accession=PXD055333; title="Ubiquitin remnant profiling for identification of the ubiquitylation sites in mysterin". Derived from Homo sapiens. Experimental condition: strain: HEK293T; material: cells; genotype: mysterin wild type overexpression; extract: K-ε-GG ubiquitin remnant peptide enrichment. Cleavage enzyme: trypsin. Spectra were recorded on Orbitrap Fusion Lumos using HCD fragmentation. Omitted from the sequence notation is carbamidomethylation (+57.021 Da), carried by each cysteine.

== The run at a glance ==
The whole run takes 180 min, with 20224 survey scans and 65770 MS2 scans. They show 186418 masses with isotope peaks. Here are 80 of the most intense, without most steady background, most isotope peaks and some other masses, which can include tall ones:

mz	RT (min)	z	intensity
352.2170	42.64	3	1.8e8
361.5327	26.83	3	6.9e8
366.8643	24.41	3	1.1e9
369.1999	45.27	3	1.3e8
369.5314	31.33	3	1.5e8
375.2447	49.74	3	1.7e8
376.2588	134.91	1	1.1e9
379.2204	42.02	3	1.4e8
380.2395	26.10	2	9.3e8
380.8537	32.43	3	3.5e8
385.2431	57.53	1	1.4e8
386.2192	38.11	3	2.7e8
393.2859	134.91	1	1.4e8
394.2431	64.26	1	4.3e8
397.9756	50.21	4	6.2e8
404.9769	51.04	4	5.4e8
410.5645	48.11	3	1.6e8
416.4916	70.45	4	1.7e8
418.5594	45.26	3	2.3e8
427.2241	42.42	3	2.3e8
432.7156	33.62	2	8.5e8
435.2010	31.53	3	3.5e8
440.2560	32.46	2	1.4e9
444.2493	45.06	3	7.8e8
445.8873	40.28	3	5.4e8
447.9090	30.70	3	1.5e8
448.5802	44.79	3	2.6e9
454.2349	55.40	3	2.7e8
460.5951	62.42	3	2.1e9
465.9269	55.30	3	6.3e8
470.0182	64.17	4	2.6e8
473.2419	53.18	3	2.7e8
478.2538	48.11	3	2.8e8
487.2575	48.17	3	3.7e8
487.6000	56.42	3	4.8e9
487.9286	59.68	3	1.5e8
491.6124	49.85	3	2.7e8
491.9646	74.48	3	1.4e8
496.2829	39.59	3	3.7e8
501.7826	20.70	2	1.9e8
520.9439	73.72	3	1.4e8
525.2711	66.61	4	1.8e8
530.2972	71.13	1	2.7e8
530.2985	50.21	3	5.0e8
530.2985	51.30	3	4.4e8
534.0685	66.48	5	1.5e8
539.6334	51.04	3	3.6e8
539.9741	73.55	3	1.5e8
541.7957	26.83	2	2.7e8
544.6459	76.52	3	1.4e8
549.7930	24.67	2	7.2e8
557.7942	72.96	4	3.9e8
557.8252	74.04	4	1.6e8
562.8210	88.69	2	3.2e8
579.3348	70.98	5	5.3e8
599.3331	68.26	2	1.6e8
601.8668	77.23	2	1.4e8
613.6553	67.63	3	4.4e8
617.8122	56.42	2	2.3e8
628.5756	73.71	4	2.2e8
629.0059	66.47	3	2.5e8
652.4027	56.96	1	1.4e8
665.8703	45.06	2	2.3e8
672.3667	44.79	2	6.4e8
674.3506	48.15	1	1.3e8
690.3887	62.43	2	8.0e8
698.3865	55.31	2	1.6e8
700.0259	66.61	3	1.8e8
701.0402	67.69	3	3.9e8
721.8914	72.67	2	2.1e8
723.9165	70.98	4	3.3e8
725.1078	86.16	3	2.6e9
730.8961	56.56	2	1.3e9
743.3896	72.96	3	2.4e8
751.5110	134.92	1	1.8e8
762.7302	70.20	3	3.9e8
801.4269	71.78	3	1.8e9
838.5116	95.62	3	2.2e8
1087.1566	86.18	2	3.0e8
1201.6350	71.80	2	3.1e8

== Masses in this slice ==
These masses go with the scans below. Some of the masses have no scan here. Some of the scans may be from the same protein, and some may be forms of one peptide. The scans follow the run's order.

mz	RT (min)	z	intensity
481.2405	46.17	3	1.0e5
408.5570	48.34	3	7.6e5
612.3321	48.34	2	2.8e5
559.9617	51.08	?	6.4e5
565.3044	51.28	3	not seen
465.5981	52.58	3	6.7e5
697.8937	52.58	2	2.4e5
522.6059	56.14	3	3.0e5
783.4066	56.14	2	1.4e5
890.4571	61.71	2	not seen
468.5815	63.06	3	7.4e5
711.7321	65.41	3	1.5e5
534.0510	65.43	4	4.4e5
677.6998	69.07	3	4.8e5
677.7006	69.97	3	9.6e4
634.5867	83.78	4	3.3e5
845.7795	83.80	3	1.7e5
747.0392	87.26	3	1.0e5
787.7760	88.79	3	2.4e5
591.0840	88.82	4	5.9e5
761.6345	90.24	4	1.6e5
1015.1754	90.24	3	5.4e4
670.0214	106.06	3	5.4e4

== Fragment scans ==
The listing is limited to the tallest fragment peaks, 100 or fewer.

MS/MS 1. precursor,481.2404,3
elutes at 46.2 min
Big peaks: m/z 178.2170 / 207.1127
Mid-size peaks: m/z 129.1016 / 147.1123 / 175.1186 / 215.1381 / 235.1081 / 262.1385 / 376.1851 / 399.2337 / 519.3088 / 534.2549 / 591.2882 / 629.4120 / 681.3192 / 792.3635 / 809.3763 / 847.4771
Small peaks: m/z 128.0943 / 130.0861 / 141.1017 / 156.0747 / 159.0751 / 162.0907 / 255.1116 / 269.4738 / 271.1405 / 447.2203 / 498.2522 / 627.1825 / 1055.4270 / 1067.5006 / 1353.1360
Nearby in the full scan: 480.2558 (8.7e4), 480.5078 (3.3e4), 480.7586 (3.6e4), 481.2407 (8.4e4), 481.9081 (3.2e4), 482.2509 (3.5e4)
Fragment matches:
m/z 129.1016: y1-18
m/z 130.0861: y1-17
m/z 147.1123: y1
m/z 207.1127: a2
m/z 235.1081: b2
m/z 262.1385: y2
m/z 376.1851: y3
m/z 399.2337: internal VGK[+114.0429]
m/z 447.2203: y4
m/z 498.2522: b8(2+)
m/z 534.2549: y5
m/z 681.3192: y6
m/z 792.3635: y7-17
m/z 809.3763: y7
Sequence: SFVGK[+114.0429]QFSANDK
Est. probability: 0.99
Next best: n/a

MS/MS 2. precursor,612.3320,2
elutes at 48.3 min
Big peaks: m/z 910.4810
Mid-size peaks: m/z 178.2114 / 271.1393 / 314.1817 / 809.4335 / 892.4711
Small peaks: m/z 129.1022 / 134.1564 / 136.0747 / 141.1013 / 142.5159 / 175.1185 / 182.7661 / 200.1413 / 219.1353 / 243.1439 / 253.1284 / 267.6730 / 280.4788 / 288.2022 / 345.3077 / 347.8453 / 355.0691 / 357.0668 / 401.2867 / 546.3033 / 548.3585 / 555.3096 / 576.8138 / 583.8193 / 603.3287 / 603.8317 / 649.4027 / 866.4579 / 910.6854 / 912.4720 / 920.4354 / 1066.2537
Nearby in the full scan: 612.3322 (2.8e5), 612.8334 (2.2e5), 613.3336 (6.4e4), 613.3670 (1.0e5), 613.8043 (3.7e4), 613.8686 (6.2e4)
Fragment matches:
m/z 175.1185: y1
m/z 288.2022: y2
m/z 314.1817: b2
m/z 401.2867: y3
m/z 548.3585: y4
m/z 576.8138: y8(2+)
m/z 603.3287: precursor-18(2+)
m/z 603.8317: precursor-18(2+) isotope
m/z 649.4027: y5
m/z 809.4335: y6
m/z 892.4711: y7-18
m/z 910.4810: y7
Sequence: AK[+114.0429]TCTFILR
Est. probability: 0.99
Next best: n/a

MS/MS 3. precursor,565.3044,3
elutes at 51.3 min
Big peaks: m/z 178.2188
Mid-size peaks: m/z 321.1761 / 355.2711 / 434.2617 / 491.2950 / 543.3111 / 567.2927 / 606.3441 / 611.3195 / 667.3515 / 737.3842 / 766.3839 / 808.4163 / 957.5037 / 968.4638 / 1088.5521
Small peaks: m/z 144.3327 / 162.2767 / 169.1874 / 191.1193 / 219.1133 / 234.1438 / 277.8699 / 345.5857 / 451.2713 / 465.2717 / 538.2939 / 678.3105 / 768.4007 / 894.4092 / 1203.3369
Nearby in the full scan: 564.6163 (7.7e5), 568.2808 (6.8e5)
Fragment matches:
m/z 234.1438: y2
m/z 321.1761: y3
m/z 355.2711: b3
m/z 434.2617: y4
m/z 606.3441: y6
m/z 737.3842: y7
m/z 808.4163: y8
m/z 957.5037: b7
m/z 968.4638: y9
m/z 1088.5521: b8
Sequence: KLLEK[+114.0429]CAMTALSSK
Est. probability: 0.90
Next best: K[+114.0429]LLEKCAMTALSSK (0.05)
The fragments leave the site open.

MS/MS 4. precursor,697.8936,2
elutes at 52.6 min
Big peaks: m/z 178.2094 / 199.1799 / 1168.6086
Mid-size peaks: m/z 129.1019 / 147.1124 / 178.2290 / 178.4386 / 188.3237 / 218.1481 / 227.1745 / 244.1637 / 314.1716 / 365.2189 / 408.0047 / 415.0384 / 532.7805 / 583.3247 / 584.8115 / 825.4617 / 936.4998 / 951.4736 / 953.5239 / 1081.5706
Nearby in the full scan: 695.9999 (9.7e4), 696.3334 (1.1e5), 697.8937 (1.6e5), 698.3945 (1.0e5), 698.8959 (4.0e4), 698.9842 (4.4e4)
Fragment matches:
m/z 129.1019: y1-18
m/z 147.1124: y1
m/z 199.1799: a2
m/z 218.1481: y2
m/z 227.1745: b2
m/z 365.2189: y3
m/z 532.7805: y8-17(2+)
m/z 583.3247: y5
m/z 584.8115: y9(2+)
m/z 825.4617: y6
m/z 936.4998: y7-17
m/z 953.5239: y7
m/z 1081.5706: y8
m/z 1168.6086: y9
Sequence: LISQQK[+114.0429]AFFAK
Est. probability: 0.99
Next best: n/a

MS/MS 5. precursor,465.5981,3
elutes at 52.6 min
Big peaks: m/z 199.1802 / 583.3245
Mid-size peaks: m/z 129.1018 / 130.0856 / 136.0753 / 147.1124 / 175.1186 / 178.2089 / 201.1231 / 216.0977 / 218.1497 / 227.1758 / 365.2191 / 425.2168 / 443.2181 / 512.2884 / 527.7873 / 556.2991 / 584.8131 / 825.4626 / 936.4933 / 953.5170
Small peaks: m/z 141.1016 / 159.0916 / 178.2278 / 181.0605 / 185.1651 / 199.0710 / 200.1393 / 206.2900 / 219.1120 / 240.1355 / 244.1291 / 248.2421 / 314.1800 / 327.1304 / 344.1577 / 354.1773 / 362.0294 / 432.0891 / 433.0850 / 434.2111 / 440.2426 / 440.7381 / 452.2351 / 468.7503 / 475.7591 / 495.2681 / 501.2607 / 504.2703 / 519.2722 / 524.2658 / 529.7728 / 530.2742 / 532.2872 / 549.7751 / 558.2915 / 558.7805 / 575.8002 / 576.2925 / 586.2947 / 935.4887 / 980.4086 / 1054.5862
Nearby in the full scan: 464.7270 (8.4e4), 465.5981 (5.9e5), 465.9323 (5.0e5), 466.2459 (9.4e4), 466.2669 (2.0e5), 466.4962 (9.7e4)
The same neutral mass as scan 4, at another charge and at about the same time. Shared peaks include that scan's b2, y1, y2, y3, y5, y6, y7 and y9(2+).
Fragment matches:
m/z 129.1018: y1-18
m/z 130.0856: y1-17
m/z 147.1124: y1
m/z 199.1802: a2
m/z 200.1393: y2-18
m/z 201.1231: y2-17
m/z 216.0977: internal SQ
m/z 218.1497: y2
m/z 219.1120: internal AF
m/z 227.1758: b2
m/z 314.1800: internal K[+114.0429]A
m/z 344.1577: internal SQQ
m/z 365.2191: y3
m/z 468.7503: y7-17(2+)
m/z 495.2681: y4-17
m/z 512.2884: y4
m/z 575.8002: y9-18(2+)
m/z 576.2925: y9-17(2+)
m/z 583.3245: y5
m/z 584.8131: y9(2+)
m/z 586.2947: internal SQQK[+114.0429]
m/z 825.4626: y6
m/z 936.4933: y7-17
m/z 953.5170: y7
Sequence: LISQQK[+114.0429]AFFAK
Est. probability: 0.99
Next best: n/a

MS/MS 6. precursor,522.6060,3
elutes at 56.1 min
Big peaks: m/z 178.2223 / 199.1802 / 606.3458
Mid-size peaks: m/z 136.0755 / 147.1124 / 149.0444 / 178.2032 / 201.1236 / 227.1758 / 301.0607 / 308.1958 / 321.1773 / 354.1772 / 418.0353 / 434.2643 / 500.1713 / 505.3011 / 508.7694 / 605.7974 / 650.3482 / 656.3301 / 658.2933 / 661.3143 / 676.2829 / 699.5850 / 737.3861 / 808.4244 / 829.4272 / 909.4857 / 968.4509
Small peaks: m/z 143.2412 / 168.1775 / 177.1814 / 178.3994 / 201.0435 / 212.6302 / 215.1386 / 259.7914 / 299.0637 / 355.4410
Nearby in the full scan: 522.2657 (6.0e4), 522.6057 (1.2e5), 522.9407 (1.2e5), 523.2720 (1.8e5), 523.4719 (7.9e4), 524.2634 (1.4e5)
Against scan 3, this peptide measures about 128.10 Da lighter. Recurring here: that scan's y3, y4, y6, y7, y8 and y9. Shifted by that mass: that scan's b3 to 227.1758 (b2 here), b7 to 829.4272 (b6 here).
Fragment matches:
m/z 147.1124: y1
m/z 199.1802: a2
m/z 201.1236: internal LS
m/z 227.1758: b2
m/z 321.1773: y3
m/z 434.2643: y4
m/z 505.3011: y5
m/z 605.7974: y10(2+)
m/z 606.3458: y6
m/z 661.3143: y11-18(2+)
m/z 737.3861: y7
m/z 808.4244: y8
m/z 829.4272: b6
m/z 968.4509: y9
Sequence: LLEK[+114.0429]CAMTALSSK
Est. probability: 0.99
Next best: n/a

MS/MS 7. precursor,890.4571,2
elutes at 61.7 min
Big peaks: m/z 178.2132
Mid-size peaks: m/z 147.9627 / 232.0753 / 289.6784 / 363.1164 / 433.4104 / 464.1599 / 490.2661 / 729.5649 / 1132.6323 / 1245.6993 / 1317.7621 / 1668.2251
Fragment matches:
m/z 232.0753: b2
m/z 363.1164: b3
m/z 464.1599: b4
m/z 490.2661: y4
m/z 1132.6323: y9
m/z 1245.6993: y10
Sequence: CAMTALSSK[+114.0429]LISQQK
Est. probability: 0.90
Next best: n/a

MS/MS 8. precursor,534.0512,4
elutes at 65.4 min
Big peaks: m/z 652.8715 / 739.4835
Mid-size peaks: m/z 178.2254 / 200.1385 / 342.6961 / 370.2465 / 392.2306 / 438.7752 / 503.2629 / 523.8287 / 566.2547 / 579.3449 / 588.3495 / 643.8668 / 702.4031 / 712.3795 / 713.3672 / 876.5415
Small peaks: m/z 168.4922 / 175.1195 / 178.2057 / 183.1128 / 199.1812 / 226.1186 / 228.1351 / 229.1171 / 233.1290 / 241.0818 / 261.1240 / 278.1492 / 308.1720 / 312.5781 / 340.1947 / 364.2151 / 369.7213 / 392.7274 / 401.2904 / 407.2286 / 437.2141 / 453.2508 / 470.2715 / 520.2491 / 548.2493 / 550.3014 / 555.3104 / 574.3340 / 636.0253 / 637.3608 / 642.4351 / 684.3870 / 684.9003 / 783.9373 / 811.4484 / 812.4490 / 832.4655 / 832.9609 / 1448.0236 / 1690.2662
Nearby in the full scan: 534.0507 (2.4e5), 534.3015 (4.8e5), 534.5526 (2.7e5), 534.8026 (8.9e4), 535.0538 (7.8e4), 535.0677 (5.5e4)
Fragment matches:
m/z 175.1195: y1
m/z 200.1385: a2
m/z 226.1186: internal PQ
m/z 228.1351: b2
m/z 229.1171: internal VE
m/z 233.1290: internal PY-28
m/z 261.1240: internal PY
m/z 308.1720: internal GLH
m/z 370.2465: y6(2+)
m/z 401.2904: y3
m/z 437.2141: internal EGLH
m/z 438.7752: y7(2+)
m/z 453.2508: b3-17
m/z 470.2715: b3
m/z 503.2629: internal K[+114.0429]PY
m/z 523.8287: y9(2+)
m/z 550.3014: b4-17
m/z 555.3104: y14(3+)
m/z 579.3449: y10-18(2+)
m/z 588.3495: y10(2+)
m/z 636.0253: y15(3+)
m/z 642.4351: y5
m/z 643.8668: y11-18(2+)
m/z 652.8715: y11(2+)
m/z 702.4031: y12(2+)
m/z 712.3795: b5-18
m/z 713.3672: b5-17
m/z 739.4835: y6
m/z 783.9373: y13(2+)
m/z 811.4484: b6-18
m/z 832.4655: y14(2+)
m/z 832.9609: y14(2+) isotope
m/z 876.5415: y7
Sequence: QVK[+114.0429]PYVEEGLHPQIIIR
Est. probability: 0.99
Next best: n/a

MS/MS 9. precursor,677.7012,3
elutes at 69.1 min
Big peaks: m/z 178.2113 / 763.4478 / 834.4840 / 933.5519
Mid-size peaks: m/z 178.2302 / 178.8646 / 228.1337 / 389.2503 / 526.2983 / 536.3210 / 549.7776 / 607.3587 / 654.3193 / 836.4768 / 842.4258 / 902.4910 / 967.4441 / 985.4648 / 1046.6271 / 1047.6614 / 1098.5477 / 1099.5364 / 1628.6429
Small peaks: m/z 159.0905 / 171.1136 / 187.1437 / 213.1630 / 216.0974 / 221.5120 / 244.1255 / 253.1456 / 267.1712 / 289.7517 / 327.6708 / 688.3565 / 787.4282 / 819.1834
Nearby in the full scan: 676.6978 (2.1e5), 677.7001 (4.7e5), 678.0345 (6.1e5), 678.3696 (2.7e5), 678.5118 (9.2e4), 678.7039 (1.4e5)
Fragment matches:
m/z 171.1136: internal VA
m/z 216.0974: internal SQ
m/z 228.1337: b2
m/z 389.2503: y2
m/z 526.2983: b6
m/z 536.3210: y3
m/z 607.3587: y4
m/z 763.4478: y6
m/z 834.4840: y7
m/z 902.4910: y17(2+)
m/z 933.5519: y8
m/z 967.4441: b10-18
m/z 985.4648: b10
m/z 1046.6271: y9
m/z 1098.5477: b11
Sequence: VQGGALEDSQLVAGVAFK[+114.0429]K
Est. probability: 0.98
Next best: n/a

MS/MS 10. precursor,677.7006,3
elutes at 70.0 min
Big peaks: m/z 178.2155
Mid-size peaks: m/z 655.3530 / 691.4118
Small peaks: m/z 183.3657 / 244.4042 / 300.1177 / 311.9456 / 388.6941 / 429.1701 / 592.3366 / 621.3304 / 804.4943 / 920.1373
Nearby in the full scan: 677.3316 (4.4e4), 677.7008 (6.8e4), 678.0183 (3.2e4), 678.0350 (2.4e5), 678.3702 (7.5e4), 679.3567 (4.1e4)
Fragment matches:
m/z 592.3366: y6
m/z 655.3530: b6
m/z 691.4118: y7
m/z 804.4943: y8
Sequence: K[+114.0429]VQGGALEDSQLVAGVAFK
Est. probability: 0.60
Next best: n/a

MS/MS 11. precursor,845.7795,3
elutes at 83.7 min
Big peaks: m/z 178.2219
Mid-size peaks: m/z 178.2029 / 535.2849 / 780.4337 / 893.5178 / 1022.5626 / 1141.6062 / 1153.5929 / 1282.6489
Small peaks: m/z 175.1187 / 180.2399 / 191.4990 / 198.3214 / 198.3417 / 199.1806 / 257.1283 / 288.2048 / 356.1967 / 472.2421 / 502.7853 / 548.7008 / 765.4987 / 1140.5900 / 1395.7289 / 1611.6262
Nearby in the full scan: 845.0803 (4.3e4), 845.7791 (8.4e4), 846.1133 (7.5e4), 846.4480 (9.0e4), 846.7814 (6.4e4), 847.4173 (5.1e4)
Fragment matches:
m/z 175.1187: y1
m/z 288.2048: y2
m/z 502.7853: y7-18(2+)
m/z 535.2849: b12(2+)
m/z 780.4337: y5
m/z 893.5178: y6
m/z 1022.5626: y7
m/z 1140.5900: b13
m/z 1153.5929: y8
m/z 1282.6489: y9
m/z 1395.7289: y10
Sequence: AIKNDSVVAGGGAIEMELSK[+114.0429]YLR
Est. probability: 0.90
Next best: n/a

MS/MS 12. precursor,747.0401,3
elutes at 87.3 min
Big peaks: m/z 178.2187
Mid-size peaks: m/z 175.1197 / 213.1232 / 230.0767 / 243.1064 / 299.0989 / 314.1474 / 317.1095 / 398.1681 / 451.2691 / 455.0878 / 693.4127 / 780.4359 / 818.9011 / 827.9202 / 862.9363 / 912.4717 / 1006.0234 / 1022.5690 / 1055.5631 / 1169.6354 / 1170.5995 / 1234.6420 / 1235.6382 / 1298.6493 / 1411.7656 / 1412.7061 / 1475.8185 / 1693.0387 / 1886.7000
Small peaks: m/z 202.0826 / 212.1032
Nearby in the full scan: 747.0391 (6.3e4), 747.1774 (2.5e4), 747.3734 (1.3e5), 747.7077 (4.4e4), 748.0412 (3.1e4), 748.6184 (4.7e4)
Compared with scan 11, the neutral mass is about 296.22 Da lighter. Recurring here: scan 11's y1, y5 and y7.
Fragment matches:
m/z 175.1197: y1
m/z 202.0826: a2
m/z 230.0767: b2
m/z 299.0989: b3-18
m/z 317.1095: b3
m/z 398.1681: b4-18
m/z 451.2691: y3
m/z 693.4127: y4
m/z 780.4359: y5
m/z 818.9011: y14-17(2+)
m/z 862.9363: y15(2+)
m/z 912.4717: y16(2+)
m/z 1022.5690: y7
m/z 1234.6420: y9-64
m/z 1235.6382: y9-64 isotope
m/z 1298.6493: y9
Sequence: NDSVVAGGGAIEM[+15.9949]ELSK[+114.0429]YLR
Est. probability: 0.99
Next best: n/a

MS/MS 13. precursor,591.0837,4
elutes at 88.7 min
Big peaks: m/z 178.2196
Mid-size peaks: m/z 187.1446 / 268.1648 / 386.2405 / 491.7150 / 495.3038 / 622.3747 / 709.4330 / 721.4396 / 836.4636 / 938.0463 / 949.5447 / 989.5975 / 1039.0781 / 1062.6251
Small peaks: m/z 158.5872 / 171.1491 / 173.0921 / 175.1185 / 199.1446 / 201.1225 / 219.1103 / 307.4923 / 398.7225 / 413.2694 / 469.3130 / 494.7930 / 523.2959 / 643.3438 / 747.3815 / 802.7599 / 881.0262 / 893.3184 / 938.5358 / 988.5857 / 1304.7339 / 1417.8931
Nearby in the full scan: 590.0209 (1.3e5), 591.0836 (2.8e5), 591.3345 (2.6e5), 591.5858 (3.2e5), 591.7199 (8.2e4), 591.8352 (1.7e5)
Fragment matches:
m/z 173.0921: b2
m/z 201.1225: y2-17
m/z 268.1648: b3-18
m/z 386.2405: y4
m/z 469.3130: internal ILK[+114.0429]
m/z 523.2959: y5
m/z 622.3747: y6
m/z 709.4330: y12(2+)
m/z 721.4396: y7
m/z 836.4636: y8
m/z 938.0463: y17(2+)
m/z 949.5447: y9
m/z 1062.6251: y10
Sequence: ATISNDGATILK[+114.0429]LLDVVHPAAK
Est. probability: 0.90
Next best: n/a

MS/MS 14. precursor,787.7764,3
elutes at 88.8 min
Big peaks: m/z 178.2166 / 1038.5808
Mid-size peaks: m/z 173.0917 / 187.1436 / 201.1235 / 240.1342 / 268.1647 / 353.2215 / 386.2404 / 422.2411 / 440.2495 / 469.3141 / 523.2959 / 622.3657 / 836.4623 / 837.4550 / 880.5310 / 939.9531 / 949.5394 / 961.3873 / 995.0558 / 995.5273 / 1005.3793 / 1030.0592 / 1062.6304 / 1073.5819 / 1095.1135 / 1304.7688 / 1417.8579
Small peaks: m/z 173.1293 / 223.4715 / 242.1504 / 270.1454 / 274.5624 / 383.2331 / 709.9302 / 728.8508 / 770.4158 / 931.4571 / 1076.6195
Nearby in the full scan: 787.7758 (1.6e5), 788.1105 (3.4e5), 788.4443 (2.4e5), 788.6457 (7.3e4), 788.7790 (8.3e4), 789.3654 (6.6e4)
The same neutral mass as scan 13, in a different charge state and at about the same time. The peaks in common include that scan's b2, y4, y5, y6, y8, y9 and y10.
Fragment matches:
m/z 173.0917: b2
m/z 201.1235: y2-17
m/z 240.1342: internal PAA
m/z 268.1647: b3-18
m/z 386.2404: y4
m/z 469.3141: internal ILK[+114.0429]
m/z 523.2959: y5
m/z 622.3657: y6
m/z 836.4623: y8
m/z 880.5310: y16(2+)
m/z 949.5394: y9
m/z 995.0558: y18(2+)
m/z 1030.0592: y19-17(2+)
m/z 1038.5808: y19(2+)
m/z 1062.6304: y10
m/z 1095.1135: y20(2+)
m/z 1304.7688: y11
m/z 1417.8579: y12
Sequence: ATISNDGATILK[+114.0429]LLDVVHPAAK
Est. probability: 0.99
Next best: n/a

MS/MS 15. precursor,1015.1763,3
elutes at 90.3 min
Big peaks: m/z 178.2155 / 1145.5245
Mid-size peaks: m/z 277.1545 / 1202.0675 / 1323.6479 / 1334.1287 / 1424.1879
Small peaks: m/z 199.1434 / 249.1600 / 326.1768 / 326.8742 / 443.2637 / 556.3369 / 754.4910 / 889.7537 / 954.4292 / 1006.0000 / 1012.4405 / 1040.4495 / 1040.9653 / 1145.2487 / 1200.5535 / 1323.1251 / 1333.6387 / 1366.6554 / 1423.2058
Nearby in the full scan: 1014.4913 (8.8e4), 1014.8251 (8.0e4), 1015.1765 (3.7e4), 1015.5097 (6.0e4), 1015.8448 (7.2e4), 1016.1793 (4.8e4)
Fragment matches:
m/z 199.1434: b2
m/z 443.2637: internal LSK[+114.0429]
m/z 754.4910: b6
m/z 954.4292: y16(2+)
m/z 1012.4405: y8
m/z 1040.4495: y18(2+)
m/z 1145.5245: y20(2+)
m/z 1202.0675: y21(2+)
m/z 1323.1251: y22(2+)
m/z 1366.6554: y23(2+)
m/z 1423.2058: y24(2+)
Sequence: VVLSK[+114.0429]LPIGDVATQYFADRDMFCAGR
Est. probability: 0.90
Next best: n/a

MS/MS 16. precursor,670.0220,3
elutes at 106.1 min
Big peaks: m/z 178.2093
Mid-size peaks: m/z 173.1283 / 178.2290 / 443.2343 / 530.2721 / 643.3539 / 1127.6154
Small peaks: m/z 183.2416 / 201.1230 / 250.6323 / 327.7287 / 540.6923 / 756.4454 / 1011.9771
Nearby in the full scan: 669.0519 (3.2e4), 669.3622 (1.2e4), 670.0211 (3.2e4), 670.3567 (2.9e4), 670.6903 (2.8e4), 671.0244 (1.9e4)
Fragment matches:
m/z 173.1283: a2
m/z 201.1230: b2
m/z 443.2343: y4
m/z 530.2721: y5
m/z 643.3539: y6
m/z 756.4454: y7
m/z 1127.6154: y9
Sequence: SIFDFSALK[+114.0429]ELLSGPNR
Est. probability: 0.90
Next best: n/a

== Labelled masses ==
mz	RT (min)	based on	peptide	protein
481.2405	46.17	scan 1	SFVGK[+114.0429]QFSANDK	PGM1
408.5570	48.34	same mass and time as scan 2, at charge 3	AK[+114.0429]TCTFILR	CCT7
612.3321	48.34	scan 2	AK[+114.0429]TCTFILR	CCT7
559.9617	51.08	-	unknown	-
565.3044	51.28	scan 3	KLLEK[+114.0429]CAMTALSSK (site uncertain)	CCT7
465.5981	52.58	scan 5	LISQQK[+114.0429]AFFAK	CCT7
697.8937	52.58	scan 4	LISQQK[+114.0429]AFFAK	CCT7
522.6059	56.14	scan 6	LLEK[+114.0429]CAMTALSSK	CCT7
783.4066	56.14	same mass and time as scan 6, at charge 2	LLEK[+114.0429]CAMTALSSK	CCT7
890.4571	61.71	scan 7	CAMTALSSK[+114.0429]LISQQK	CCT7
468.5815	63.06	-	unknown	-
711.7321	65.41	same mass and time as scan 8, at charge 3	QVK[+114.0429]PYVEEGLHPQIIIR	CCT7
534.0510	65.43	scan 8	QVK[+114.0429]PYVEEGLHPQIIIR	CCT7
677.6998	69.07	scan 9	VQGGALEDSQLVAGVAFK[+114.0429]K	CCT7
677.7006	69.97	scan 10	K[+114.0429]VQGGALEDSQLVAGVAFK (uncertain)	CCT7, if the peptide is right
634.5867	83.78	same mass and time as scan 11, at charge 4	AIKNDSVVAGGGAIEMELSK[+114.0429]YLR	CCT7
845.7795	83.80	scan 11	AIKNDSVVAGGGAIEMELSK[+114.0429]YLR	CCT7
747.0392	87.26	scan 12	NDSVVAGGGAIEM[+15.9949]ELSK[+114.0429]YLR	CCT7
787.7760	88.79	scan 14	ATISNDGATILK[+114.0429]LLDVVHPAAK	CCT7
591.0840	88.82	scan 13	ATISNDGATILK[+114.0429]LLDVVHPAAK	CCT7
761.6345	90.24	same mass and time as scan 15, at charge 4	VVLSK[+114.0429]LPIGDVATQYFADRDMFCAGR	CCT7
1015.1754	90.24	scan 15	VVLSK[+114.0429]LPIGDVATQYFADRDMFCAGR	CCT7
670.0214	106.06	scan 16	SIFDFSALK[+114.0429]ELLSGPNR	PGM1

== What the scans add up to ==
- Scans 1 and 16: 2 peptides of Phosphoglucomutase-1 (PGM1, P36871). These scans cover residues 201-217 and 453-464 of its 562 residues.
- Scans 2, 3, 4, 5, 6, 7, 8, 9, 11, 12, 13, 14 and 15: 11 peptides of T-complex protein 1 subunit eta (CCT7, Q99832). These scans cover residues 56-77, 107-123, 153-177, 200-218, 288-313, 367-375 and 399-421 of its 543 residues. Scan 10 may belong here too.